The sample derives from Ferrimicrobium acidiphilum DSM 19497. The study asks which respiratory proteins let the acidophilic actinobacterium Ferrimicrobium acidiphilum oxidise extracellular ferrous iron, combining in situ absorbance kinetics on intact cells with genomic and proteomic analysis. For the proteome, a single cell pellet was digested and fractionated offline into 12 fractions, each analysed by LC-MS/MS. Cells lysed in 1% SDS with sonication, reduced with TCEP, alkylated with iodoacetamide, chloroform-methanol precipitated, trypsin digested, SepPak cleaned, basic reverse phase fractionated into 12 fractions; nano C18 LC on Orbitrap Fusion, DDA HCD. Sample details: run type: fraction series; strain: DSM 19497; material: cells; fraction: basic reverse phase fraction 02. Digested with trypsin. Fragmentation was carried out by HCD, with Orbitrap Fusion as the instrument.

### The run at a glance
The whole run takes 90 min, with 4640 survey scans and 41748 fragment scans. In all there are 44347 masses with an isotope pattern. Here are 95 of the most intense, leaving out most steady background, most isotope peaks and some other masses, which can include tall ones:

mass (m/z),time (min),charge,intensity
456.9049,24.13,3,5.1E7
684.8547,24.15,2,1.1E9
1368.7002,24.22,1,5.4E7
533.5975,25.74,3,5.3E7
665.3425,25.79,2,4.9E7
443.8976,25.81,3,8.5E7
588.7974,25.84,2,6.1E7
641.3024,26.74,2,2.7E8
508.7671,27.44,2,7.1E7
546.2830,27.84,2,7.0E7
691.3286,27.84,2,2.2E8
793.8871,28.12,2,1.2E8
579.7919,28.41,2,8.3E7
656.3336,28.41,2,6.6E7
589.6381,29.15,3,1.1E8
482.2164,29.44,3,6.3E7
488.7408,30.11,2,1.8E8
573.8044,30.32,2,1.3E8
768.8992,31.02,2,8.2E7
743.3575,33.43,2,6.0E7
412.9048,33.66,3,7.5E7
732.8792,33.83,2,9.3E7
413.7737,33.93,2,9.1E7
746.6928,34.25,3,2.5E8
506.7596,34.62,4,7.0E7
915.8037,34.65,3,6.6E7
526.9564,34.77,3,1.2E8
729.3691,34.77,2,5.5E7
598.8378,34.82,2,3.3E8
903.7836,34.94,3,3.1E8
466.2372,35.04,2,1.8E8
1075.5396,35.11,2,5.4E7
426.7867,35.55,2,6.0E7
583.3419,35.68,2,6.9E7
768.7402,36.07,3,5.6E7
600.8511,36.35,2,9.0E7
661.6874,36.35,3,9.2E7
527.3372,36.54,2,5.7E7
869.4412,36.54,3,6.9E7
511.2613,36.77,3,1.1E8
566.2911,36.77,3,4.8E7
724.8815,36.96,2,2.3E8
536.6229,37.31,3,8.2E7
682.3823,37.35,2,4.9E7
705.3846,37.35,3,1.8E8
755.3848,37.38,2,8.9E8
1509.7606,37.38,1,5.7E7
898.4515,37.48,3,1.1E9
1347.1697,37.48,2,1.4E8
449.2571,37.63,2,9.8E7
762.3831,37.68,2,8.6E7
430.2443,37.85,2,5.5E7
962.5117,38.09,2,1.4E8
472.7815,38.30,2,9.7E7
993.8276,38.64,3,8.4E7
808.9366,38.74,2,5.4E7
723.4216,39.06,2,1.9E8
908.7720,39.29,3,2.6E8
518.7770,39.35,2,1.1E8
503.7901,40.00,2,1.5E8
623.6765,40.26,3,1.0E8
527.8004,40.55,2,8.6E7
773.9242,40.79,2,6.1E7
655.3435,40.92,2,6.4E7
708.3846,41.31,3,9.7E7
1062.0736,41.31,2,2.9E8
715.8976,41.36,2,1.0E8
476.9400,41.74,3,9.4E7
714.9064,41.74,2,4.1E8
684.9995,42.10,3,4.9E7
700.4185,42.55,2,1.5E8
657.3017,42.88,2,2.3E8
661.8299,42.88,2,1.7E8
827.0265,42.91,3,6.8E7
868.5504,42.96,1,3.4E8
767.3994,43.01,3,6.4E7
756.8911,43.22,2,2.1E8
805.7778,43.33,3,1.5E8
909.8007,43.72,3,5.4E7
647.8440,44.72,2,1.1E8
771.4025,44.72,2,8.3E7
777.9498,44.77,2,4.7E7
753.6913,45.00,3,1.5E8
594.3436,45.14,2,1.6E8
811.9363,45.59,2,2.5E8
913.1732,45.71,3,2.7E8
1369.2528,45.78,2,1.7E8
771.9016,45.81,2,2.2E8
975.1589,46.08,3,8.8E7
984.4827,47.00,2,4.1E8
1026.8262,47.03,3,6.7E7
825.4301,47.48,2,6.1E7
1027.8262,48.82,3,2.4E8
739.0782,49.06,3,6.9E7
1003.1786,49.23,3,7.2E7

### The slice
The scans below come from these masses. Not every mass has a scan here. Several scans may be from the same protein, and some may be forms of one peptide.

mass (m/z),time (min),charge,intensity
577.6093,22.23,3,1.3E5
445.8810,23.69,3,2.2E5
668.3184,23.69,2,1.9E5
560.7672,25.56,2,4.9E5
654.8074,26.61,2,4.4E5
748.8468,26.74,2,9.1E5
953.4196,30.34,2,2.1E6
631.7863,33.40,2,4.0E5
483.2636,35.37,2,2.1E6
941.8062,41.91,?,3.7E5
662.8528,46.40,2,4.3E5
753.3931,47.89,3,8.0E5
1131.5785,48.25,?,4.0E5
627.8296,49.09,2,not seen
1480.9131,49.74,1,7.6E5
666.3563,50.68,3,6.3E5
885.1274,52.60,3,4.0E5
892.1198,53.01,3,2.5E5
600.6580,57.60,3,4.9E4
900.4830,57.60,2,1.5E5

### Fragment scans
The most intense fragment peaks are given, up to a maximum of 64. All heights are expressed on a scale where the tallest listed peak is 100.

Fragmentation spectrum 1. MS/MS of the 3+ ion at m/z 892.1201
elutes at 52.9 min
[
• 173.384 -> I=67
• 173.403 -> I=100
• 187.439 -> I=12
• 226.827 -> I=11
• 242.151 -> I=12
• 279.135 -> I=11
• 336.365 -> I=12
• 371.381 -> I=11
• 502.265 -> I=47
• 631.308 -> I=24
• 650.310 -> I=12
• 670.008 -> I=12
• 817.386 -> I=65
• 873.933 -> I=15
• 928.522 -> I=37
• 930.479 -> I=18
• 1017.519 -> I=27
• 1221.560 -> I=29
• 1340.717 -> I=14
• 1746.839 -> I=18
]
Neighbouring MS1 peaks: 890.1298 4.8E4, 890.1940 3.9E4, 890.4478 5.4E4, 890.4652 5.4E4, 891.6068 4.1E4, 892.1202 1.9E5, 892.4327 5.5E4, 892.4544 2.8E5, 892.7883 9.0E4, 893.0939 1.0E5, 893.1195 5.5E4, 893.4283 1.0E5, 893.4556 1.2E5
Potential peptides:
1. IQFTPDLLPSDIIGM[Oxidation]SIWEPETR - good, 90%
Source protein: ATPase family associated with various cellular activities (AAA) (FEAC_03280, A0A0D8FXS8)
Annotation:
[
• 173.384 -> I=67 [?]
• 173.403 -> I=100 [?]
• 187.439 -> I=12 [?]
• 226.827 -> I=11 [?]
• 242.151 -> I=12 [b2]
• 279.135 -> I=11 [?]
• 336.365 -> I=12 [?]
• 371.381 -> I=11 [?]
• 502.265 -> I=47 [y4]
• 631.308 -> I=24 [y5]
• 650.310 -> I=12 [?]
• 670.008 -> I=12 [?]
• 817.386 -> I=65 [y6]
• 873.933 -> I=15 [y15^2]
• 928.522 -> I=37 [b8]
• 930.479 -> I=18 [y7]
• 1017.519 -> I=27 [y8]
• 1221.560 -> I=29 [y10]
• 1340.717 -> I=14 [b12]
• 1746.839 -> I=18 [y15]
]

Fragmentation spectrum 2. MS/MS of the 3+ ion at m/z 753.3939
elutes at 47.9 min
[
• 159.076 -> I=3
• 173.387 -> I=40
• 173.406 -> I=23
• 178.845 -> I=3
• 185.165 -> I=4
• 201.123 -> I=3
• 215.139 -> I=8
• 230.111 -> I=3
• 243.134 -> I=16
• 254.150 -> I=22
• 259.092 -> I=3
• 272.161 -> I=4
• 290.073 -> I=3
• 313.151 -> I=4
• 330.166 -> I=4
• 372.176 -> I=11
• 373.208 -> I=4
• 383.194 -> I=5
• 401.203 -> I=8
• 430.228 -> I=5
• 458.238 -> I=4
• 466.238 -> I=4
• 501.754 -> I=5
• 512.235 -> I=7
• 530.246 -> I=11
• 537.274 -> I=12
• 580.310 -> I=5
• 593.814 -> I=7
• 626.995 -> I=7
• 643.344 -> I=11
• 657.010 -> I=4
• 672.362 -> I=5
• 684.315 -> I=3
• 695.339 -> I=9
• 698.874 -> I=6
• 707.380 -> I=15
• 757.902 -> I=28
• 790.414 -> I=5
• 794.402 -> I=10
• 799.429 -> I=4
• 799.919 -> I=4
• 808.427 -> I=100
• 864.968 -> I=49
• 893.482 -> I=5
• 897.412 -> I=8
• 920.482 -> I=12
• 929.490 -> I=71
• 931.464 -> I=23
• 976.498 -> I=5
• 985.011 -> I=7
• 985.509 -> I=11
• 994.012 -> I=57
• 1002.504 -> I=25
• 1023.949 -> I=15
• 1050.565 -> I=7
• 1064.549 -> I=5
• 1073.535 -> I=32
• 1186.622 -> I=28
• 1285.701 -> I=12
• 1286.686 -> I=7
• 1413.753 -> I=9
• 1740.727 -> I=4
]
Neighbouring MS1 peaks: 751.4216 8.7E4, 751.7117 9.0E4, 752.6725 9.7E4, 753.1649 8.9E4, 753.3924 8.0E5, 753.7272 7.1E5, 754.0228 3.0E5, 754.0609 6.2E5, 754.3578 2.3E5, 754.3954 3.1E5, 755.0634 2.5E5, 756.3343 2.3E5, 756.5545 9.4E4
Potential peptides:
1. ASLEEITTQVLAAHVDLYER - firm, 99%
Source protein: phosphoribosylaminoimidazolesuccinocarboxamide synthase (purC1, A0A0D8FWD6)
Annotation:
[
• 159.076 -> I=3 [b2]
• 173.387 -> I=40 [?]
• 173.406 -> I=23 [?]
• 178.845 -> I=3 [?]
• 185.165 -> I=4 [?]
• 201.123 -> I=3 [int SL]
• 215.139 -> I=8 [int IT]
• 230.111 -> I=3 [?]
• 243.134 -> I=16 [int LE]
• 254.150 -> I=22 [b3-H2O]
• 259.092 -> I=3 [int EE]
• 272.161 -> I=4 [b3]
• 290.073 -> I=3 [?]
• 313.151 -> I=4 [?]
• 330.166 -> I=4 [int SLE]
• 372.176 -> I=11 [int LEE]
• 373.208 -> I=4 [a4]
• 383.194 -> I=5 [b4-H2O]
• 401.203 -> I=8 [b4]
• 430.228 -> I=5 [int TTQV]
• 458.238 -> I=4 [?]
• 466.238 -> I=4 [y7^2]
• 501.754 -> I=5 [y8^2]
• 512.235 -> I=7 [b5-H2O]
• 530.246 -> I=11 [b5]
• 537.274 -> I=12 [y9^2]
• 580.310 -> I=5 [y4]
• 593.814 -> I=7 [y10^2]
• 626.995 -> I=7 [?]
• 643.344 -> I=11 [y11^2]
• 657.010 -> I=4 [?]
• 672.362 -> I=5 [?]
• 684.315 -> I=3 [?]
• 695.339 -> I=9 [y5]
• 698.874 -> I=6 [y12-NH3^2]
• 707.380 -> I=15 [y12^2]
• 757.902 -> I=28 [y13^2]
• 790.414 -> I=5 [?]
• 794.402 -> I=10 [y6]
• 799.429 -> I=4 [y14-H2O^2]
• 799.919 -> I=4 [y14-NH3^2]
• 808.427 -> I=100 [y14^2]
• 864.968 -> I=49 [y15^2]
• 893.482 -> I=5 [?]
• 897.412 -> I=8 [?]
• 920.482 -> I=12 [y16-H2O^2]
• 929.490 -> I=71 [y16^2]
• 931.464 -> I=23 [y7]
• 976.498 -> I=5 [?]
• 985.011 -> I=7 [y17-H2O^2]
• 985.509 -> I=11 [y17-NH3^2]
• 994.012 -> I=57 [y17^2]
• 1002.504 -> I=25 [y8]
• 1023.949 -> I=15 [?]
• 1050.565 -> I=7 [y18^2]
• 1064.549 -> I=5 [?]
• 1073.535 -> I=32 [y9]
• 1186.622 -> I=28 [y10]
• 1285.701 -> I=12 [y11]
• 1286.686 -> I=7 [?]
• 1413.753 -> I=9 [y12]
• 1740.727 -> I=4 [?]
]

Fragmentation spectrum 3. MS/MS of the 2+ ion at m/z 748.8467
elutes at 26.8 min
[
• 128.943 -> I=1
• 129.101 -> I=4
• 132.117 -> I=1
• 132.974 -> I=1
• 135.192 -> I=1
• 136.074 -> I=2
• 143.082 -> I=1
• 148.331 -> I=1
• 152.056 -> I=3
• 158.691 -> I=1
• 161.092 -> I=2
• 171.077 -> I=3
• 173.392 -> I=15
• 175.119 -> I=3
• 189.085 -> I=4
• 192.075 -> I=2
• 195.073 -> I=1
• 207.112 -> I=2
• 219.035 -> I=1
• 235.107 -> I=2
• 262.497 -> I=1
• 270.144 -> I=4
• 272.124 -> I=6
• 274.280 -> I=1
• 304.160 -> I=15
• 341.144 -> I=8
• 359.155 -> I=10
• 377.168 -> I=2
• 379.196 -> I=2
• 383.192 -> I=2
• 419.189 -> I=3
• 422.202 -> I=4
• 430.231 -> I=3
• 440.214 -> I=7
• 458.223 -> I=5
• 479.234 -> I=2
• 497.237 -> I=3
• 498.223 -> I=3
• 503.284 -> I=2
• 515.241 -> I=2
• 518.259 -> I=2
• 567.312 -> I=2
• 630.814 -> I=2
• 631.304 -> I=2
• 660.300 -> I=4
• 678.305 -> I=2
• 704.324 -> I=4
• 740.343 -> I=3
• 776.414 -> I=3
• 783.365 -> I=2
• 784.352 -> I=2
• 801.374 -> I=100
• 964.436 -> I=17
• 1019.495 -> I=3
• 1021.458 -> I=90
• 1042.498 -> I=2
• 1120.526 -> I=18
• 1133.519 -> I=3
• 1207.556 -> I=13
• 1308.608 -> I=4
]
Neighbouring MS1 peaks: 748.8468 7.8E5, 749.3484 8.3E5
Potential peptides:
1. TSTSVGYPGEVDER - firm, 99%
Source protein: ATPase family associated with various cellular activities (AAA) (FEAC_03280, A0A0D8FXS8)
Annotation:
[
• 128.943 -> I=1 [?]
• 129.101 -> I=4 [?]
• 132.117 -> I=1 [?]
• 132.974 -> I=1 [?]
• 135.192 -> I=1 [?]
• 136.074 -> I=2 [Y immonium]
• 143.082 -> I=1 [?]
• 148.331 -> I=1 [?]
• 152.056 -> I=3 [?]
• 158.691 -> I=1 [?]
• 161.092 -> I=2 [a2]
• 171.077 -> I=3 [b2-H2O]
• 173.392 -> I=15 [?]
• 175.119 -> I=3 [y1]
• 189.085 -> I=4 [b2]
• 192.075 -> I=2 [?]
• 195.073 -> I=1 [?]
• 207.112 -> I=2 [?]
• 219.035 -> I=1 [?]
• 235.107 -> I=2 [?]
• 262.497 -> I=1 [?]
• 270.144 -> I=4 [?]
• 272.124 -> I=6 [b3-H2O]
• 274.280 -> I=1 [?]
• 304.160 -> I=15 [y2]
• 341.144 -> I=8 [?]
• 359.155 -> I=10 [b4-H2O]
• 377.168 -> I=2 [b4]
• 379.196 -> I=2 [?]
• 383.192 -> I=2 [int PGEV]
• 419.189 -> I=3 [y3]
• 422.202 -> I=4 [?]
• 430.231 -> I=3 [?]
• 440.214 -> I=7 [?]
• 458.223 -> I=5 [b5-H2O]
• 479.234 -> I=2 [?]
• 497.237 -> I=3 [?]
• 498.223 -> I=3 [int PGEVD]
• 503.284 -> I=2 [?]
• 515.241 -> I=2 [b6-H2O]
• 518.259 -> I=2 [y4]
• 567.312 -> I=2 [?]
• 630.814 -> I=2 [?]
• 631.304 -> I=2 [?]
• 660.300 -> I=4 [?]
• 678.305 -> I=2 [b7-H2O]
• 704.324 -> I=4 [y6]
• 740.343 -> I=3 [prec-NH3^2]
• 776.414 -> I=3 [?]
• 783.365 -> I=2 [y7-H2O]
• 784.352 -> I=2 [y7-NH3]
• 801.374 -> I=100 [y7]
• 964.436 -> I=17 [y8]
• 1019.495 -> I=3 [?]
• 1021.458 -> I=90 [y9]
• 1042.498 -> I=2 [?]
• 1120.526 -> I=18 [y10]
• 1133.519 -> I=3 [?]
• 1207.556 -> I=13 [y11]
• 1308.608 -> I=4 [y12]
]

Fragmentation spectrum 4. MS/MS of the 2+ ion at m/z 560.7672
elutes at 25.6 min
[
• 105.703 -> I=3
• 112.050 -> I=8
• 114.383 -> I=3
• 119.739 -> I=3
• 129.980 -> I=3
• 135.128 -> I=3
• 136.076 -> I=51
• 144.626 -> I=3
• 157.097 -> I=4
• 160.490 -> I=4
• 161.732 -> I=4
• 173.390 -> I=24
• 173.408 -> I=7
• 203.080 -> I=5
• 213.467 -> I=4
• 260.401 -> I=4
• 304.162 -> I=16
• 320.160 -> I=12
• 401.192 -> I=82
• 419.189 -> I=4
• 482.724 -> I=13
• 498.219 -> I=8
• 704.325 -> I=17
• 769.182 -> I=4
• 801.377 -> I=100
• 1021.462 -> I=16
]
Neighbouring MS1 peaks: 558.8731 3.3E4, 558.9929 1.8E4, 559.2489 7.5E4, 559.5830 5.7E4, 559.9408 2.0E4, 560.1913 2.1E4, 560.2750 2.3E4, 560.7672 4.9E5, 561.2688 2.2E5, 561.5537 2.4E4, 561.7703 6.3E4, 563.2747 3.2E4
Relative to scan 3, this peptide measures about 376.16 Da lighter. The peaks in common include that scan's y2, y3, y6, y7 and y9.
Potential peptides:
1. VGYPGEVDER - firm, 99%
Source protein: ATPase family associated with various cellular activities (AAA) (FEAC_03280, A0A0D8FXS8)
Annotation:
[
• 105.703 -> I=3 [?]
• 112.050 -> I=8 [?]
• 114.383 -> I=3 [?]
• 119.739 -> I=3 [?]
• 129.980 -> I=3 [?]
• 135.128 -> I=3 [?]
• 136.076 -> I=51 [Y immonium]
• 144.626 -> I=3 [?]
• 157.097 -> I=4 [b2]
• 160.490 -> I=4 [?]
• 161.732 -> I=4 [?]
• 173.390 -> I=24 [?]
• 173.408 -> I=7 [?]
• 203.080 -> I=5 [?]
• 213.467 -> I=4 [?]
• 260.401 -> I=4 [?]
• 304.162 -> I=16 [y2]
• 320.160 -> I=12 [b3]
• 401.192 -> I=82 [y7^2]
• 419.189 -> I=4 [y3]
• 482.724 -> I=13 [y8^2]
• 498.219 -> I=8 [int PGEVD]
• 704.325 -> I=17 [y6]
• 769.182 -> I=4 [?]
• 801.377 -> I=100 [y7]
• 1021.462 -> I=16 [y9]
]

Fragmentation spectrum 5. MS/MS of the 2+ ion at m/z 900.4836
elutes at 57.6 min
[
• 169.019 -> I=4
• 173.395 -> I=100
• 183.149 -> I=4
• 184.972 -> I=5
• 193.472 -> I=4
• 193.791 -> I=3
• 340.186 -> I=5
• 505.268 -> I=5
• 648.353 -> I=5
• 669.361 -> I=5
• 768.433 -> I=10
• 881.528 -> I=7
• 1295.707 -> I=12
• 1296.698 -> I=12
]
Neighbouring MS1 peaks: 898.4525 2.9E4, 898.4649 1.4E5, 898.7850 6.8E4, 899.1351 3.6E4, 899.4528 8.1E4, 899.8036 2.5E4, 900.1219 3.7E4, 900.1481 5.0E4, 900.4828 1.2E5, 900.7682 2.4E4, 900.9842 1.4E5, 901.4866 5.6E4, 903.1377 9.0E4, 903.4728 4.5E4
Potential peptides:
1. LPDPFVVIATQNPIEF - good, 90%
Source protein: ATPase family associated with various cellular activities (AAA) (FEAC_03280, A0A0D8FXS8)
Annotation:
[
• 169.019 -> I=4 [?]
• 173.395 -> I=100 [?]
• 183.149 -> I=4 [a2]
• 184.972 -> I=5 [?]
• 193.472 -> I=4 [?]
• 193.791 -> I=3 [?]
• 340.186 -> I=5 [int PIE]
• 505.268 -> I=5 [y4]
• 648.353 -> I=5 [?]
• 669.361 -> I=5 [b6]
• 768.433 -> I=10 [b7]
• 881.528 -> I=7 [?]
• 1295.707 -> I=12 [b12]
• 1296.698 -> I=12 [?]
]

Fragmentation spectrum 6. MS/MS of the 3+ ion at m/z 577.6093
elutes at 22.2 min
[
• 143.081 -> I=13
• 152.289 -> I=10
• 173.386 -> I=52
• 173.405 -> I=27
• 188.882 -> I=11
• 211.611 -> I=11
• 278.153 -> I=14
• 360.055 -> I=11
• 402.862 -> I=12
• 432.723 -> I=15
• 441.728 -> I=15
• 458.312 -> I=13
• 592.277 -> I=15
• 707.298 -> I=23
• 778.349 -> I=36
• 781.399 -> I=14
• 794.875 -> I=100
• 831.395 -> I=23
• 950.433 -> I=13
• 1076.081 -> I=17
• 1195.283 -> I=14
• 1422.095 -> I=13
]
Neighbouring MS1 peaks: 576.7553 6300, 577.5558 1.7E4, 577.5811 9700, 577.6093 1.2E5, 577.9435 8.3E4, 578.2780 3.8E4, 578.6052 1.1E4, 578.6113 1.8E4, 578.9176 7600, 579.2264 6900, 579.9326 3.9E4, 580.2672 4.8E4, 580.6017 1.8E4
Potential peptides:
1. AAGGRPGVDTAADEGQMK - good, 90%
Source protein: Valine--tRNA ligase (valS, A0A0D8FVX9)
Annotation:
[
• 143.081 -> I=13 [b2]
• 152.289 -> I=10 [?]
• 173.386 -> I=52 [?]
• 173.405 -> I=27 [?]
• 188.882 -> I=11 [?]
• 211.611 -> I=11 [?]
• 278.153 -> I=14 [y2]
• 360.055 -> I=11 [?]
• 402.862 -> I=12 [?]
• 432.723 -> I=15 [b10-H2O^2]
• 441.728 -> I=15 [b10^2]
• 458.312 -> I=13 [?]
• 592.277 -> I=15 [y5]
• 707.298 -> I=23 [y6]
• 778.349 -> I=36 [y7]
• 781.399 -> I=14 [b9]
• 794.875 -> I=100 [y16^2]
• 831.395 -> I=23 [?]
• 950.433 -> I=13 [y9]
• 1076.081 -> I=17 [?]
• 1195.283 -> I=14 [?]
• 1422.095 -> I=13 [?]
]

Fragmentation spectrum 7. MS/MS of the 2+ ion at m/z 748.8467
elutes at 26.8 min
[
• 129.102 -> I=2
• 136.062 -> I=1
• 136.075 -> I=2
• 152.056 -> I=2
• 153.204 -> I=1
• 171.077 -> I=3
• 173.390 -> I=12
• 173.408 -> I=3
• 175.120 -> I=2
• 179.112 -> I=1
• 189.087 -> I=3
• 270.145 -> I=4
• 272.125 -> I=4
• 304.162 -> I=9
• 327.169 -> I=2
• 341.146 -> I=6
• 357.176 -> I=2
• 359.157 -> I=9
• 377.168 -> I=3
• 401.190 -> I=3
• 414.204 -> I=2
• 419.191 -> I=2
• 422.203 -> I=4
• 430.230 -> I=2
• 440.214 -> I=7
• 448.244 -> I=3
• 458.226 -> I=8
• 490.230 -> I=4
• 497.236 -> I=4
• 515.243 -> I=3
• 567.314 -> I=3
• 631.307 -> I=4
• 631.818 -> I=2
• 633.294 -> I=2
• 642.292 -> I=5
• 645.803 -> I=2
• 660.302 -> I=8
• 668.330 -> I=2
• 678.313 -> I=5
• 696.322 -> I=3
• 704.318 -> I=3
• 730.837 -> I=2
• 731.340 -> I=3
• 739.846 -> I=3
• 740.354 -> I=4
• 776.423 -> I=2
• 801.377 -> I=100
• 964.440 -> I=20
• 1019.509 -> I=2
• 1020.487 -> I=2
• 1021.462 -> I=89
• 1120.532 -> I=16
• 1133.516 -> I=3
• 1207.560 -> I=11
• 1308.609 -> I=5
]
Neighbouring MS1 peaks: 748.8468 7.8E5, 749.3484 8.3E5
The same precursor as scan 3 and at about the same time. Recurring here: that scan's y3, y6, y7, y8, y9, y10, y11 and y12.
Potential peptides:
1. TSTSVGYPGEVDER - firm, 99%
Source protein: ATPase family associated with various cellular activities (AAA) (FEAC_03280, A0A0D8FXS8)
Annotation:
[
• 129.102 -> I=2 [?]
• 136.062 -> I=1 [?]
• 136.075 -> I=2 [Y immonium]
• 152.056 -> I=2 [?]
• 153.204 -> I=1 [?]
• 171.077 -> I=3 [b2-H2O]
• 173.390 -> I=12 [?]
• 173.408 -> I=3 [?]
• 175.120 -> I=2 [y1]
• 179.112 -> I=1 [?]
• 189.087 -> I=3 [b2]
• 270.145 -> I=4 [?]
• 272.125 -> I=4 [b3-H2O]
• 304.162 -> I=9 [y2]
• 327.169 -> I=2 [?]
• 341.146 -> I=6 [?]
• 357.176 -> I=2 [?]
• 359.157 -> I=9 [b4-H2O]
• 377.168 -> I=3 [b4]
• 401.190 -> I=3 [y7^2]
• 414.204 -> I=2 [?]
• 419.191 -> I=2 [y3]
• 422.203 -> I=4 [?]
• 430.230 -> I=2 [?]
• 440.214 -> I=7 [?]
• 448.244 -> I=3 [?]
• 458.226 -> I=8 [b5-H2O]
• 490.230 -> I=4 [?]
• 497.236 -> I=4 [?]
• 515.243 -> I=3 [b6-H2O]
• 567.314 -> I=3 [?]
• 631.307 -> I=4 [?]
• 631.818 -> I=2 [?]
• 633.294 -> I=2 [?]
• 642.292 -> I=5 [?]
• 645.803 -> I=2 [y12-H2O^2]
• 660.302 -> I=8 [?]
• 668.330 -> I=2 [a7]
• 678.313 -> I=5 [b7-H2O]
• 696.322 -> I=3 [b7]
• 704.318 -> I=3 [y6]
• 730.837 -> I=2 [?]
• 731.340 -> I=3 [?]
• 739.846 -> I=3 [prec-H2O^2]
• 740.354 -> I=4 [prec-H2O^2 M+1]
• 776.423 -> I=2 [?]
• 801.377 -> I=100 [y7]
• 964.440 -> I=20 [y8]
• 1019.509 -> I=2 [?]
• 1020.487 -> I=2 [?]
• 1021.462 -> I=89 [y9]
• 1120.532 -> I=16 [y10]
• 1133.516 -> I=3 [?]
• 1207.560 -> I=11 [y11]
• 1308.609 -> I=5 [y12]
]

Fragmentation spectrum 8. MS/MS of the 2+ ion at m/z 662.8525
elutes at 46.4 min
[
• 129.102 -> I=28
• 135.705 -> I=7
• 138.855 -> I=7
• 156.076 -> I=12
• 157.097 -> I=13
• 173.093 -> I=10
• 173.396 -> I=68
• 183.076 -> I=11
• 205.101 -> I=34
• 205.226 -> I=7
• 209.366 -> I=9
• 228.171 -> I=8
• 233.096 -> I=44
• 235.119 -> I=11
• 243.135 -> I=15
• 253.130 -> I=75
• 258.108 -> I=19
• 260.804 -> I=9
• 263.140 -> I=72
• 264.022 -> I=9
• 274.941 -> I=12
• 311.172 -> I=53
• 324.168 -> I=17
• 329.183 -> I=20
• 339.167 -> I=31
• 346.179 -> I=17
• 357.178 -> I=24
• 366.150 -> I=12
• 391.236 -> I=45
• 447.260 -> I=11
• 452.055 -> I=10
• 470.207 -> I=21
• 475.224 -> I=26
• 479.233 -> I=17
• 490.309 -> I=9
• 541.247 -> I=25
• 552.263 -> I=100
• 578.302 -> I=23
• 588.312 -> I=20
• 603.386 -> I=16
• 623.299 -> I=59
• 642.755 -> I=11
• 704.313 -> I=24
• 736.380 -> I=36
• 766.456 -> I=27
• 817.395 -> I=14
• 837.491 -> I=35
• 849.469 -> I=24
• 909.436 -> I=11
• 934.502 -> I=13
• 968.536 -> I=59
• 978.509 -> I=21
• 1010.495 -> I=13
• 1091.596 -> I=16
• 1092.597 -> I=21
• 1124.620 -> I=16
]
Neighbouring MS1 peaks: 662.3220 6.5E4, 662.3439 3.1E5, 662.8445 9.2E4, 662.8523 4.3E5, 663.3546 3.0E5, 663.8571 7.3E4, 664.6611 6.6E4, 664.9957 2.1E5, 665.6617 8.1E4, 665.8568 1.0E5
Potential peptides:
1. EAGVMAYLVKPF - firm, 99%
Source protein: Putative transcriptional regulatory protein pdtaR (pdtaR, A0A0D8FS13)
Annotation:
[
• 129.102 -> I=28 [?]
• 135.705 -> I=7 [?]
• 138.855 -> I=7 [?]
• 156.076 -> I=12 [?]
• 157.097 -> I=13 [?]
• 173.093 -> I=10 [a2]
• 173.396 -> I=68 [?]
• 183.076 -> I=11 [b2-H2O]
• 205.101 -> I=34 [?]
• 205.226 -> I=7 [?]
• 209.366 -> I=9 [?]
• 228.171 -> I=8 [?]
• 233.096 -> I=44 [?]
• 235.119 -> I=11 [?]
• 243.135 -> I=15 [?]
• 253.130 -> I=75 [?]
• 258.108 -> I=19 [b3]
• 260.804 -> I=9 [?]
• 263.140 -> I=72 [y2]
• 264.022 -> I=9 [?]
• 274.941 -> I=12 [?]
• 311.172 -> I=53 [?]
• 324.168 -> I=17 [?]
• 329.183 -> I=20 [a4]
• 339.167 -> I=31 [b4-H2O]
• 346.179 -> I=17 [?]
• 357.178 -> I=24 [b4]
• 366.150 -> I=12 [int MAY]
• 391.236 -> I=45 [y3]
• 447.260 -> I=11 [int AYLV]
• 452.055 -> I=10 [?]
• 470.207 -> I=21 [b5-H2O]
• 475.224 -> I=26 [?]
• 479.233 -> I=17 [int MAYL]
• 490.309 -> I=9 [y4]
• 541.247 -> I=25 [b6-H2O]
• 552.263 -> I=100 [?]
• 578.302 -> I=23 [?]
• 588.312 -> I=20 [?]
• 603.386 -> I=16 [y5]
• 623.299 -> I=59 [?]
• 642.755 -> I=11 [?]
• 704.313 -> I=24 [b7-H2O]
• 736.380 -> I=36 [?]
• 766.456 -> I=27 [y6]
• 817.395 -> I=14 [b8-H2O]
• 837.491 -> I=35 [y7]
• 849.469 -> I=24 [?]
• 909.436 -> I=11 [?]
• 934.502 -> I=13 [?]
• 968.536 -> I=59 [y8]
• 978.509 -> I=21 [?]
• 1010.495 -> I=13 [?]
• 1091.596 -> I=16 [?]
• 1092.597 -> I=21 [?]
• 1124.620 -> I=16 [y10]
]

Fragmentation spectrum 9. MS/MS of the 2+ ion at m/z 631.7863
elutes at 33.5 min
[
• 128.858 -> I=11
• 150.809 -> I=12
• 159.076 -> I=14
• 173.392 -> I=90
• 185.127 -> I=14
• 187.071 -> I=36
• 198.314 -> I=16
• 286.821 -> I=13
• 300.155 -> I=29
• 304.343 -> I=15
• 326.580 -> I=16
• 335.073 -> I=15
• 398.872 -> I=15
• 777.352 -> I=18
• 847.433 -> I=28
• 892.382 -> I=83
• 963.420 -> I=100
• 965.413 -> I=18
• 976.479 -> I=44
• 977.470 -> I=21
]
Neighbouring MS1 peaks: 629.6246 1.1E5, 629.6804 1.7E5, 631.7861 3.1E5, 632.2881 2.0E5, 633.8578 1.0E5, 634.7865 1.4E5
Potential peptides:
1. GELADDDW[Oxidation]LGR - speculative, 35%
2. something else - fair, 65%
Source protein: phosphoribosylaminoimidazolesuccinocarboxamide synthase (purC1, A0A0D8FWD6), if the peptide is right
Annotation:
[
• 128.858 -> I=11 [?]
• 150.809 -> I=12 [?]
• 159.076 -> I=14 [a2]
• 173.392 -> I=90 [?]
• 185.127 -> I=14 [int LA]
• 187.071 -> I=36 [b2]
• 198.314 -> I=16 [?]
• 286.821 -> I=13 [?]
• 300.155 -> I=29 [b3]
• 304.343 -> I=15 [?]
• 326.580 -> I=16 [?]
• 335.073 -> I=15 [?]
• 398.872 -> I=15 [?]
• 777.352 -> I=18 [y6]
• 847.433 -> I=28 [?]
• 892.382 -> I=83 [y7]
• 963.420 -> I=100 [y8]
• 965.413 -> I=18 [?]
• 976.479 -> I=44 [?]
• 977.470 -> I=21 [?]
]

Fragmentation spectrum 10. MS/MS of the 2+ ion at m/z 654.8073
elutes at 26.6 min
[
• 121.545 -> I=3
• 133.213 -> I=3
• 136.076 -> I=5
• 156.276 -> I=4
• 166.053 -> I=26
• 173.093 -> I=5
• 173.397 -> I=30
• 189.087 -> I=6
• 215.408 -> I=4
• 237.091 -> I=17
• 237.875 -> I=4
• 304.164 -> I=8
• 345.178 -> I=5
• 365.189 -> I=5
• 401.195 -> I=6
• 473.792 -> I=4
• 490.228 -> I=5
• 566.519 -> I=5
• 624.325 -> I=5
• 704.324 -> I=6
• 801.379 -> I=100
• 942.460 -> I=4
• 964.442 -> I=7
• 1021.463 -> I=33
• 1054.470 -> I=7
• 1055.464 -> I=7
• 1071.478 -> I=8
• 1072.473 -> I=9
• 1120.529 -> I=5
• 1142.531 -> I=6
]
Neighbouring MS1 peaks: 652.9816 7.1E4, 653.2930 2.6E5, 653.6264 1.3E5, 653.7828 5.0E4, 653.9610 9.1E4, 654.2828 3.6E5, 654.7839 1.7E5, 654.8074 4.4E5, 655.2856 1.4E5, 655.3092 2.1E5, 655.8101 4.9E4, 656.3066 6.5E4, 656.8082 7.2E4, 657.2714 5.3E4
Against scan 3, this peptide measures about 188.08 Da lighter. Shared peaks include that scan's b2, y2, y6, y7, y8, y9 and y10.
Potential peptides:
1. TSVGYPGEVDER - firm, 99%
Source protein: ATPase family associated with various cellular activities (AAA) (FEAC_03280, A0A0D8FXS8)
Annotation:
[
• 121.545 -> I=3 [?]
• 133.213 -> I=3 [?]
• 136.076 -> I=5 [Y immonium]
• 156.276 -> I=4 [?]
• 166.053 -> I=26 [?]
• 173.093 -> I=5 [?]
• 173.397 -> I=30 [?]
• 189.087 -> I=6 [b2]
• 215.408 -> I=4 [?]
• 237.091 -> I=17 [?]
• 237.875 -> I=4 [?]
• 304.164 -> I=8 [y2]
• 345.178 -> I=5 [b4]
• 365.189 -> I=5 [?]
• 401.195 -> I=6 [y7^2]
• 473.792 -> I=4 [?]
• 490.228 -> I=5 [b5-H2O]
• 566.519 -> I=5 [?]
• 624.325 -> I=5 [?]
• 704.324 -> I=6 [y6]
• 801.379 -> I=100 [y7]
• 942.460 -> I=4 [?]
• 964.442 -> I=7 [y8]
• 1021.463 -> I=33 [y9]
• 1054.470 -> I=7 [?]
• 1055.464 -> I=7 [?]
• 1071.478 -> I=8 [?]
• 1072.473 -> I=9 [?]
• 1120.529 -> I=5 [y10]
• 1142.531 -> I=6 [?]
]

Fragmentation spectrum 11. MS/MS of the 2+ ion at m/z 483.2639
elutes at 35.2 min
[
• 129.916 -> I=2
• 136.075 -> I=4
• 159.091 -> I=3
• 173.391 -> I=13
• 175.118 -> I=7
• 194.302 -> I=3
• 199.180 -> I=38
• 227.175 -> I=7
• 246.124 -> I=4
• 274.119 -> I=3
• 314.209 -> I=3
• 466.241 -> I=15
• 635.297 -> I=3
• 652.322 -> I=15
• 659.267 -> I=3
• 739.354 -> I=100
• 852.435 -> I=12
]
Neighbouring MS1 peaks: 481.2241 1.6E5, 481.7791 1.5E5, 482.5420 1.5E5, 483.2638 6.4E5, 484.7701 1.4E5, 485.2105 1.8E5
Potential peptides:
1. LLSWYQR - firm, 99%
Source protein: Putative alcohol dehydrogenase D (adhD, A0A0D8FUA1)
Annotation:
[
• 129.916 -> I=2 [?]
• 136.075 -> I=4 [Y immonium]
• 159.091 -> I=3 [W immonium]
• 173.391 -> I=13 [?]
• 175.118 -> I=7 [y1]
• 194.302 -> I=3 [?]
• 199.180 -> I=38 [a2]
• 227.175 -> I=7 [b2]
• 246.124 -> I=4 [int SW-CO]
• 274.119 -> I=3 [int SW]
• 314.209 -> I=3 [b3]
• 466.241 -> I=15 [y3]
• 635.297 -> I=3 [y4-NH3]
• 652.322 -> I=15 [y4]
• 659.267 -> I=3 [?]
• 739.354 -> I=100 [y5]
• 852.435 -> I=12 [y6]
]

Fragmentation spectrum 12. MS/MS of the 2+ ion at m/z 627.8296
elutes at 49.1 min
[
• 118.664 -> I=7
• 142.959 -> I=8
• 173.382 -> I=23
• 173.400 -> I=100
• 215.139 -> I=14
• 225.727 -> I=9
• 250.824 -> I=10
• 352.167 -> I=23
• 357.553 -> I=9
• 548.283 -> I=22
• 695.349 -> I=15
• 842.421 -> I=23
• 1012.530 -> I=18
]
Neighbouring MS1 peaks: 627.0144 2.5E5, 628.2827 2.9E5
Potential peptides:
1. EIGLFFPEFR - good, 90%
Source protein: Nucleoside diphosphate kinase (ndk, A0A0D8FYY3)
Annotation:
[
• 118.664 -> I=7 [?]
• 142.959 -> I=8 [?]
• 173.382 -> I=23 [?]
• 173.400 -> I=100 [?]
• 215.139 -> I=14 [a2]
• 225.727 -> I=9 [?]
• 250.824 -> I=10 [?]
• 352.167 -> I=23 [?]
• 357.553 -> I=9 [?]
• 548.283 -> I=22 [y4]
• 695.349 -> I=15 [y5]
• 842.421 -> I=23 [y6]
• 1012.530 -> I=18 [y8]
]

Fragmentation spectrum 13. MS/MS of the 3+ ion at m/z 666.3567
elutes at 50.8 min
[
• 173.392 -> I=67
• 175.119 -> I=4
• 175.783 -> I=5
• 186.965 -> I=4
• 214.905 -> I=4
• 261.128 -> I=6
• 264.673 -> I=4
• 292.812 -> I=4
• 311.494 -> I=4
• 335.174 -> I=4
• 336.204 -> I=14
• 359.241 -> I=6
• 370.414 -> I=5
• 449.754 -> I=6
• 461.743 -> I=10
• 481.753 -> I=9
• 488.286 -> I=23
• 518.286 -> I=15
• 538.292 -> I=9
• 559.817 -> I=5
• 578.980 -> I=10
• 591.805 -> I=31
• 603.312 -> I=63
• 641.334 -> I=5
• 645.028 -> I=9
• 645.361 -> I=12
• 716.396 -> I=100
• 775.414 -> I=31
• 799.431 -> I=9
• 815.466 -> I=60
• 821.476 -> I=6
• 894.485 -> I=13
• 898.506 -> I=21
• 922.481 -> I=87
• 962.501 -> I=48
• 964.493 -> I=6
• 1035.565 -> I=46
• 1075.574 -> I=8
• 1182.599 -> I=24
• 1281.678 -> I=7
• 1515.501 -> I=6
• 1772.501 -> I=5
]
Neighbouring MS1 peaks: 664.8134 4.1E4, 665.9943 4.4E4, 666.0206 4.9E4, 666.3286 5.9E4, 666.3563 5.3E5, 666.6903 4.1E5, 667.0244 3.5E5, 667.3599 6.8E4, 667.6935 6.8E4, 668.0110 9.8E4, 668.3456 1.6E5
Potential peptides:
1. VVHPVDAGFLM[Oxidation]VLDEALR - firm, 99%
Source protein: Valine--tRNA ligase (valS, A0A0D8FVX9)
Annotation:
[
• 173.392 -> I=67 [?]
• 175.119 -> I=4 [y1]
• 175.783 -> I=5 [?]
• 186.965 -> I=4 [?]
• 214.905 -> I=4 [?]
• 261.128 -> I=6 [int LM[Oxidation]]
• 264.673 -> I=4 [?]
• 292.812 -> I=4 [?]
• 311.494 -> I=4 [?]
• 335.174 -> I=4 [?]
• 336.204 -> I=14 [b3]
• 359.241 -> I=6 [y3]
• 370.414 -> I=5 [?]
• 449.754 -> I=6 [y8-CH4SO^2]
• 461.743 -> I=10 [b9^2]
• 481.753 -> I=9 [y8^2]
• 488.286 -> I=23 [y4]
• 518.286 -> I=15 [b10^2]
• 538.292 -> I=9 [y9^2]
• 559.817 -> I=5 [?]
• 578.980 -> I=10 [?]
• 591.805 -> I=31 [b11^2]
• 603.312 -> I=63 [y5]
• 641.334 -> I=5 [b12^2]
• 645.028 -> I=9 [prec-CH4SO^3]
• 645.361 -> I=12 [prec-CH4SO^3 M+1]
• 716.396 -> I=100 [y6]
• 775.414 -> I=31 [b8]
• 799.431 -> I=9 [?]
• 815.466 -> I=60 [y7]
• 821.476 -> I=6 [?]
• 894.485 -> I=13 [a9]
• 898.506 -> I=21 [y8-CH4SO]
• 922.481 -> I=87 [b9]
• 962.501 -> I=48 [y8]
• 964.493 -> I=6 [?]
• 1035.565 -> I=46 [b10]
• 1075.574 -> I=8 [y9]
• 1182.599 -> I=24 [b11]
• 1281.678 -> I=7 [b12]
• 1515.501 -> I=6 [?]
• 1772.501 -> I=5 [?]
]

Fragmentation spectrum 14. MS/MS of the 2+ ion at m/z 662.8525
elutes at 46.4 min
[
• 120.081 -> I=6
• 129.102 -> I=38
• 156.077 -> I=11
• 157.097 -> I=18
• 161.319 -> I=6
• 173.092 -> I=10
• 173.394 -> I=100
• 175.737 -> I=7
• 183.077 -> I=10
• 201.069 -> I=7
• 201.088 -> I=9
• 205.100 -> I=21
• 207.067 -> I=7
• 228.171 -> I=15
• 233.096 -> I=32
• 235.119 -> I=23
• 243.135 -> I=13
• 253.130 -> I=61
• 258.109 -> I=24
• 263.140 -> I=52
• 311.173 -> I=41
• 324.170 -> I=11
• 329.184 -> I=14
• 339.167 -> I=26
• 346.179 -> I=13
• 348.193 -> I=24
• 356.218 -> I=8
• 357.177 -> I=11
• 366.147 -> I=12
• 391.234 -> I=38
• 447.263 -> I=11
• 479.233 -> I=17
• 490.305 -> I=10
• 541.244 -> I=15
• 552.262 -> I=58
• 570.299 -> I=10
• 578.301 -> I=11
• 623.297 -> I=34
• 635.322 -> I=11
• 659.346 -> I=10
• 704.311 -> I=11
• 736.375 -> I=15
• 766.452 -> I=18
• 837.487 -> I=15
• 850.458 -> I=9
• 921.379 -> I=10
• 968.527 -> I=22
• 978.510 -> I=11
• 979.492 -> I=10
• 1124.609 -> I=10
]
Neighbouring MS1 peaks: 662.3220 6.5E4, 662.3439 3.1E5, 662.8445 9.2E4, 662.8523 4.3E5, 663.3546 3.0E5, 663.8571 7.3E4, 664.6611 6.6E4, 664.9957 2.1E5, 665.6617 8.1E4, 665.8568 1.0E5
Same precursor as scan 8 and at about the same time. The peaks in common include scan 8's b4, y2, y3, y4, y6, y7, y8 and y10.
Potential peptides:
1. EAGVMAYLVKPF - firm, 99%
Source protein: Putative transcriptional regulatory protein pdtaR (pdtaR, A0A0D8FS13)
Annotation:
[
• 120.081 -> I=6 [F immonium]
• 129.102 -> I=38 [?]
• 156.077 -> I=11 [?]
• 157.097 -> I=18 [?]
• 161.319 -> I=6 [?]
• 173.092 -> I=10 [a2]
• 173.394 -> I=100 [?]
• 175.737 -> I=7 [?]
• 183.077 -> I=10 [b2-H2O]
• 201.069 -> I=7 [?]
• 201.088 -> I=9 [b2]
• 205.100 -> I=21 [?]
• 207.067 -> I=7 [?]
• 228.171 -> I=15 [?]
• 233.096 -> I=32 [?]
• 235.119 -> I=23 [?]
• 243.135 -> I=13 [?]
• 253.130 -> I=61 [?]
• 258.109 -> I=24 [b3]
• 263.140 -> I=52 [y2]
• 311.173 -> I=41 [?]
• 324.170 -> I=11 [?]
• 329.184 -> I=14 [a4]
• 339.167 -> I=26 [b4-H2O]
• 346.179 -> I=13 [?]
• 348.193 -> I=24 [int AYL]
• 356.218 -> I=8 [?]
• 357.177 -> I=11 [b4]
• 366.147 -> I=12 [int MAY]
• 391.234 -> I=38 [y3]
• 447.263 -> I=11 [int AYLV]
• 479.233 -> I=17 [int MAYL]
• 490.305 -> I=10 [y4]
• 541.244 -> I=15 [b6-H2O]
• 552.262 -> I=58 [?]
• 570.299 -> I=10 [?]
• 578.301 -> I=11 [?]
• 623.297 -> I=34 [?]
• 635.322 -> I=11 [?]
• 659.346 -> I=10 [?]
• 704.311 -> I=11 [b7-H2O]
• 736.375 -> I=15 [?]
• 766.452 -> I=18 [y6]
• 837.487 -> I=15 [y7]
• 850.458 -> I=9 [?]
• 921.379 -> I=10 [?]
• 968.527 -> I=22 [y8]
• 978.510 -> I=11 [?]
• 979.492 -> I=10 [?]
• 1124.609 -> I=10 [y10]
]

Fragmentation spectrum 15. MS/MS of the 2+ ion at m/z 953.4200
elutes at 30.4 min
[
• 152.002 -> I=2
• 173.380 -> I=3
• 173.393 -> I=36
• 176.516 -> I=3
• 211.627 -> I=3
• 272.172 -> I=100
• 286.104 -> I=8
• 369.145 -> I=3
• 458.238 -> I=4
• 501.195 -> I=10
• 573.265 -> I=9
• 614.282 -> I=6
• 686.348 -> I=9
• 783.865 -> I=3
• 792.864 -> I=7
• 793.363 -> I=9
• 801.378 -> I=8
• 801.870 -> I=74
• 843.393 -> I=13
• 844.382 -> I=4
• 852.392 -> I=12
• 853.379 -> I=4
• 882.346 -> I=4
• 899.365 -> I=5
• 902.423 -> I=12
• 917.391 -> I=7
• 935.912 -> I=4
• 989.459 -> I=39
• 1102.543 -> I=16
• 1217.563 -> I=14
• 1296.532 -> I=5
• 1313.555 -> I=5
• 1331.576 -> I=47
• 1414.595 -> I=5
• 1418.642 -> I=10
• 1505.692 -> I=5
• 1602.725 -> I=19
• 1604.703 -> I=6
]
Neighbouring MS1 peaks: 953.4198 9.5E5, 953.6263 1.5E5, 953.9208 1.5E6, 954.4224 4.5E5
Potential peptides:
1. DSTPSSNDLSTDLDADPR - firm, 99%
Source protein: Aspartate carbamoyltransferase (pyrB, A0A0D8FSD5)
Annotation:
[
• 152.002 -> I=2 [?]
• 173.380 -> I=3 [?]
• 173.393 -> I=36 [?]
• 176.516 -> I=3 [?]
• 211.627 -> I=3 [?]
• 272.172 -> I=100 [y2]
• 286.104 -> I=8 [b3-H2O]
• 369.145 -> I=3 [?]
• 458.238 -> I=4 [y4]
• 501.195 -> I=10 [int PSSND]
• 573.265 -> I=9 [y5]
• 614.282 -> I=6 [int PSSNDL]
• 686.348 -> I=9 [y6]
• 783.865 -> I=3 [?]
• 792.864 -> I=7 [y15-H2O^2]
• 793.363 -> I=9 [y15-NH3^2]
• 801.378 -> I=8 [y7]
• 801.870 -> I=74 [y15^2]
• 843.393 -> I=13 [y16-H2O^2]
• 844.382 -> I=4 [?]
• 852.392 -> I=12 [y16^2]
• 853.379 -> I=4 [?]
• 882.346 -> I=4 [?]
• 899.365 -> I=5 [?]
• 902.423 -> I=12 [y8]
• 917.391 -> I=7 [b9]
• 935.912 -> I=4 [?]
• 989.459 -> I=39 [y9]
• 1102.543 -> I=16 [y10]
• 1217.563 -> I=14 [y11]
• 1296.532 -> I=5 [?]
• 1313.555 -> I=5 [?]
• 1331.576 -> I=47 [?]
• 1414.595 -> I=5 [?]
• 1418.642 -> I=10 [y13]
• 1505.692 -> I=5 [y14]
• 1602.725 -> I=19 [y15]
• 1604.703 -> I=6 [?]
]

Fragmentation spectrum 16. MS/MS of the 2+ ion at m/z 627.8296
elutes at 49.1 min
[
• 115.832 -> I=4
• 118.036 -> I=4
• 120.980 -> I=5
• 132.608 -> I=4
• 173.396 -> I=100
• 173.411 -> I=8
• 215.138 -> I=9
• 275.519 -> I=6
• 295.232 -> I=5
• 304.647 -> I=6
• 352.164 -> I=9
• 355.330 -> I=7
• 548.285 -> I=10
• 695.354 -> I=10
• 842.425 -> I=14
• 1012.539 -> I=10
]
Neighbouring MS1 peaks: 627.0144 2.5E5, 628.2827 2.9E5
The same precursor as scan 12 and at about the same time. The peaks in common include that scan's y4, y5, y6 and y8.
Potential peptides:
1. EIGLFFPEFR - good, 90%
Source protein: Nucleoside diphosphate kinase (ndk, A0A0D8FYY3)
Annotation:
[
• 115.832 -> I=4 [?]
• 118.036 -> I=4 [?]
• 120.980 -> I=5 [?]
• 132.608 -> I=4 [?]
• 173.396 -> I=100 [?]
• 173.411 -> I=8 [?]
• 215.138 -> I=9 [a2]
• 275.519 -> I=6 [?]
• 295.232 -> I=5 [?]
• 304.647 -> I=6 [?]
• 352.164 -> I=9 [?]
• 355.330 -> I=7 [?]
• 548.285 -> I=10 [y4]
• 695.354 -> I=10 [y5]
• 842.425 -> I=14 [y6]
• 1012.539 -> I=10 [y8]
]

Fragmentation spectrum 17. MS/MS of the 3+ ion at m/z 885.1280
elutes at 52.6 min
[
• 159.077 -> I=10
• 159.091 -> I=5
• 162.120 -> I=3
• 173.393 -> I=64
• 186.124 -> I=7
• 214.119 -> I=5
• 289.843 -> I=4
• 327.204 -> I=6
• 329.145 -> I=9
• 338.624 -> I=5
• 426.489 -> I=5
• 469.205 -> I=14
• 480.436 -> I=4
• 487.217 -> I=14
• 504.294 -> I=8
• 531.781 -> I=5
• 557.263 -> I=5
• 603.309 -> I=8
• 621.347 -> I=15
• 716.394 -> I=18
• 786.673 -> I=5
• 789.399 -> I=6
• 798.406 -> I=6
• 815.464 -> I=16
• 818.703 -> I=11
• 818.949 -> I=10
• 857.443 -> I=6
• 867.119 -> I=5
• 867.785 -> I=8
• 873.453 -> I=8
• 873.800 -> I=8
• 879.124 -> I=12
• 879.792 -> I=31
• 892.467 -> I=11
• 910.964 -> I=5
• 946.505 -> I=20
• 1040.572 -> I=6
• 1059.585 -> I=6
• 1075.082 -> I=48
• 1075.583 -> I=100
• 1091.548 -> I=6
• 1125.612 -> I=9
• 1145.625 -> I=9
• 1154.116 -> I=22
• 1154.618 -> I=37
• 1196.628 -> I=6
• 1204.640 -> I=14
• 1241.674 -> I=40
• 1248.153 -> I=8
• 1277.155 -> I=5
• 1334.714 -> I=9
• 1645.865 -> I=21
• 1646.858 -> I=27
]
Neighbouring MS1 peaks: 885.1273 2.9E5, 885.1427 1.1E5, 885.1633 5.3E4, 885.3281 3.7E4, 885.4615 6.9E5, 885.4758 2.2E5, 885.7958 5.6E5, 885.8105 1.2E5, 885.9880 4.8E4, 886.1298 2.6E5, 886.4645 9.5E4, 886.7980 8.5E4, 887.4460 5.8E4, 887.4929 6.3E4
Against scan 13, this peptide measures about 656.31 Da heavier. Shared peaks include scan 13's y5, y6 and y7.
Potential peptides:
1. TGSTGTPAVVHPVDAGFLMVLDEALR - good, 90%
Source protein: Valine--tRNA ligase (valS, A0A0D8FVX9)
Annotation:
[
• 159.077 -> I=10 [b2]
• 159.091 -> I=5 [?]
• 162.120 -> I=3 [?]
• 173.393 -> I=64 [?]
• 186.124 -> I=7 [?]
• 214.119 -> I=5 [?]
• 289.843 -> I=4 [?]
• 327.204 -> I=6 [?]
• 329.145 -> I=9 [b4-H2O]
• 338.624 -> I=5 [?]
• 426.489 -> I=5 [?]
• 469.205 -> I=14 [?]
• 480.436 -> I=4 [?]
• 487.217 -> I=14 [b6-H2O]
• 504.294 -> I=8 [int PAVVH]
• 531.781 -> I=5 [?]
• 557.263 -> I=5 [?]
• 603.309 -> I=8 [y5]
• 621.347 -> I=15 [?]
• 716.394 -> I=18 [y6]
• 786.673 -> I=5 [?]
• 789.399 -> I=6 [?]
• 798.406 -> I=6 [?]
• 815.464 -> I=16 [y7]
• 818.703 -> I=11 [?]
• 818.949 -> I=10 [?]
• 857.443 -> I=6 [?]
• 867.119 -> I=5 [?]
• 867.785 -> I=8 [?]
• 873.453 -> I=8 [?]
• 873.800 -> I=8 [?]
• 879.124 -> I=12 [prec-H2O^3]
• 879.792 -> I=31 [?]
• 892.467 -> I=11 [?]
• 910.964 -> I=5 [?]
• 946.505 -> I=20 [y8]
• 1040.572 -> I=6 [?]
• 1059.585 -> I=6 [y9]
• 1075.082 -> I=48 [y20^2]
• 1075.583 -> I=100 [y20^2 M+1]
• 1091.548 -> I=6 [?]
• 1125.612 -> I=9 [y21^2]
• 1145.625 -> I=9 [?]
• 1154.116 -> I=22 [y22^2]
• 1154.618 -> I=37 [y22^2 M+1]
• 1196.628 -> I=6 [?]
• 1204.640 -> I=14 [b13]
• 1241.674 -> I=40 [?]
• 1248.153 -> I=8 [y24^2]
• 1277.155 -> I=5 [?]
• 1334.714 -> I=9 [y12]
• 1645.865 -> I=21 [y15]
• 1646.858 -> I=27 [y15 M+1]
]

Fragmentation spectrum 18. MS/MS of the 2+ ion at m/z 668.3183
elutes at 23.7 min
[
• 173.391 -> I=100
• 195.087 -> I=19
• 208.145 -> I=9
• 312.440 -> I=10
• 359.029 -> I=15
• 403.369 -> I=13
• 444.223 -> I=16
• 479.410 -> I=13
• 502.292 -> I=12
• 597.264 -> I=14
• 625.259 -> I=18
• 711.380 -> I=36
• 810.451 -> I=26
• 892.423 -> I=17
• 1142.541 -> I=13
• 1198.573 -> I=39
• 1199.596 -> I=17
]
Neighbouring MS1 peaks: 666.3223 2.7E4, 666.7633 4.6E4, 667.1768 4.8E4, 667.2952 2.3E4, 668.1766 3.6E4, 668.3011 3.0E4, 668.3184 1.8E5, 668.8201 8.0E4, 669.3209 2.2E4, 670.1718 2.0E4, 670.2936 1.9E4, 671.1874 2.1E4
Potential peptides:
1. HGESDVPAVPGDR - good, 90%
Source protein: Beta-xylosidase (xynB, A0A0D8FQZ2)
Annotation:
[
• 173.391 -> I=100 [?]
• 195.087 -> I=19 [b2]
• 208.145 -> I=9 [?]
• 312.440 -> I=10 [?]
• 359.029 -> I=15 [?]
• 403.369 -> I=13 [?]
• 444.223 -> I=16 [y4]
• 479.410 -> I=13 [?]
• 502.292 -> I=12 [?]
• 597.264 -> I=14 [a6]
• 625.259 -> I=18 [b6]
• 711.380 -> I=36 [y7]
• 810.451 -> I=26 [y8]
• 892.423 -> I=17 [b9]
• 1142.541 -> I=13 [?]
• 1198.573 -> I=39 [y12]
• 1199.596 -> I=17 [?]
]

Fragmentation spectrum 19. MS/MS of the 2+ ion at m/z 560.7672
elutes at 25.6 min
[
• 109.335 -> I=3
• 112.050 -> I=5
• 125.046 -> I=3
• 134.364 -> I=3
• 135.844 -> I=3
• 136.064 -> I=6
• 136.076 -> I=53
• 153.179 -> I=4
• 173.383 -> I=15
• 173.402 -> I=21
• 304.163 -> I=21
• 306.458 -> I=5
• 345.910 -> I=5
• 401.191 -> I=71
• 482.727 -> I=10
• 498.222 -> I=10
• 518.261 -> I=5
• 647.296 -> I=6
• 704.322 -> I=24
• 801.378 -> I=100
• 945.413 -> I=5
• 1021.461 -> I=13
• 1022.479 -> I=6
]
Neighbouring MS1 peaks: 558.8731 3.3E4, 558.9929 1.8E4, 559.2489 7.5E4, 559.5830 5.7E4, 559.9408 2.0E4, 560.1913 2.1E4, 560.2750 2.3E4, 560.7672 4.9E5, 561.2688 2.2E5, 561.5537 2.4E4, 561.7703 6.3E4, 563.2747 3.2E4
The same precursor as scan 4 and at about the same time. Shared peaks include that scan's y2, y6, y7, y7^2, y8^2 and y9.
Potential peptides:
1. VGYPGEVDER - firm, 99%
Source protein: ATPase family associated with various cellular activities (AAA) (FEAC_03280, A0A0D8FXS8)
Annotation:
[
• 109.335 -> I=3 [?]
• 112.050 -> I=5 [?]
• 125.046 -> I=3 [?]
• 134.364 -> I=3 [?]
• 135.844 -> I=3 [?]
• 136.064 -> I=6 [?]
• 136.076 -> I=53 [Y immonium]
• 153.179 -> I=4 [?]
• 173.383 -> I=15 [?]
• 173.402 -> I=21 [?]
• 304.163 -> I=21 [y2]
• 306.458 -> I=5 [?]
• 345.910 -> I=5 [?]
• 401.191 -> I=71 [y7^2]
• 482.727 -> I=10 [y8^2]
• 498.222 -> I=10 [int PGEVD]
• 518.261 -> I=5 [y4]
• 647.296 -> I=6 [y5]
• 704.322 -> I=24 [y6]
• 801.378 -> I=100 [y7]
• 945.413 -> I=5 [?]
• 1021.461 -> I=13 [y9]
• 1022.479 -> I=6 [?]
]

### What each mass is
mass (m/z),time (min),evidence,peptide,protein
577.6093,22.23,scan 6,AAGGRPGVDTAADEGQMK,valS
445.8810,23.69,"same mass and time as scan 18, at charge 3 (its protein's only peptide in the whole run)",HGESDVPAVPGDR,xynB (rests on one peptide)
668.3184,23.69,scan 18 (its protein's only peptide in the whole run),HGESDVPAVPGDR,xynB (rests on one peptide)
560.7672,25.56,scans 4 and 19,VGYPGEVDER,ATPase family associated with various cellular activities (AAA) (A0A0D8FXS8)
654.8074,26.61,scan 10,TSVGYPGEVDER,ATPase family associated with various cellular activities (AAA) (A0A0D8FXS8)
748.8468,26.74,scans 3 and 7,TSTSVGYPGEVDER,ATPase family associated with various cellular activities (AAA) (A0A0D8FXS8)
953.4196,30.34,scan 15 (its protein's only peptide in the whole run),DSTPSSNDLSTDLDADPR,pyrB (rests on one peptide)
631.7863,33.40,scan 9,GELADDDW[Oxidation]LGR (only a guess),"purC1, if the peptide is right"
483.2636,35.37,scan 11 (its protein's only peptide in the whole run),LLSWYQR,adhD (rests on one peptide)
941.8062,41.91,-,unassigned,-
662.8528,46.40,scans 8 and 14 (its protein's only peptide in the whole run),EAGVMAYLVKPF,pdtaR (rests on one peptide)
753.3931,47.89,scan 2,ASLEEITTQVLAAHVDLYER,purC1
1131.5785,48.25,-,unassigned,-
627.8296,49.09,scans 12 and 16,EIGLFFPEFR,ndk
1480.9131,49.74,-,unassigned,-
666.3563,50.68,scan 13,VVHPVDAGFLM[Oxidation]VLDEALR,valS
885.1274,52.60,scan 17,TGSTGTPAVVHPVDAGFLMVLDEALR,valS
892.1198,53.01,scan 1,IQFTPDLLPSDIIGM[Oxidation]SIWEPETR,ATPase family associated with various cellular activities (AAA) (A0A0D8FXS8)
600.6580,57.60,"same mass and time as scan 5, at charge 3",LPDPFVVIATQNPIEF,ATPase family associated with various cellular activities (AAA) (A0A0D8FXS8)
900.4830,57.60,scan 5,LPDPFVVIATQNPIEF,ATPase family associated with various cellular activities (AAA) (A0A0D8FXS8)

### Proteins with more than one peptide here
- Scans 1, 3, 4, 5, 7, 10 and 19: 5 peptides of ATPase family associated with various cellular activities (AAA) (FEAC_03280, A0A0D8FXS8). These scans cover residues 71-93, 141-156 and 172-185 of its 325 residues.
- Scans 6, 13 and 17: 3 peptides of Valine--tRNA ligase (valS, A0A0D8FVX9). These scans cover residues 605-622 and 645-670 of its 873 residues.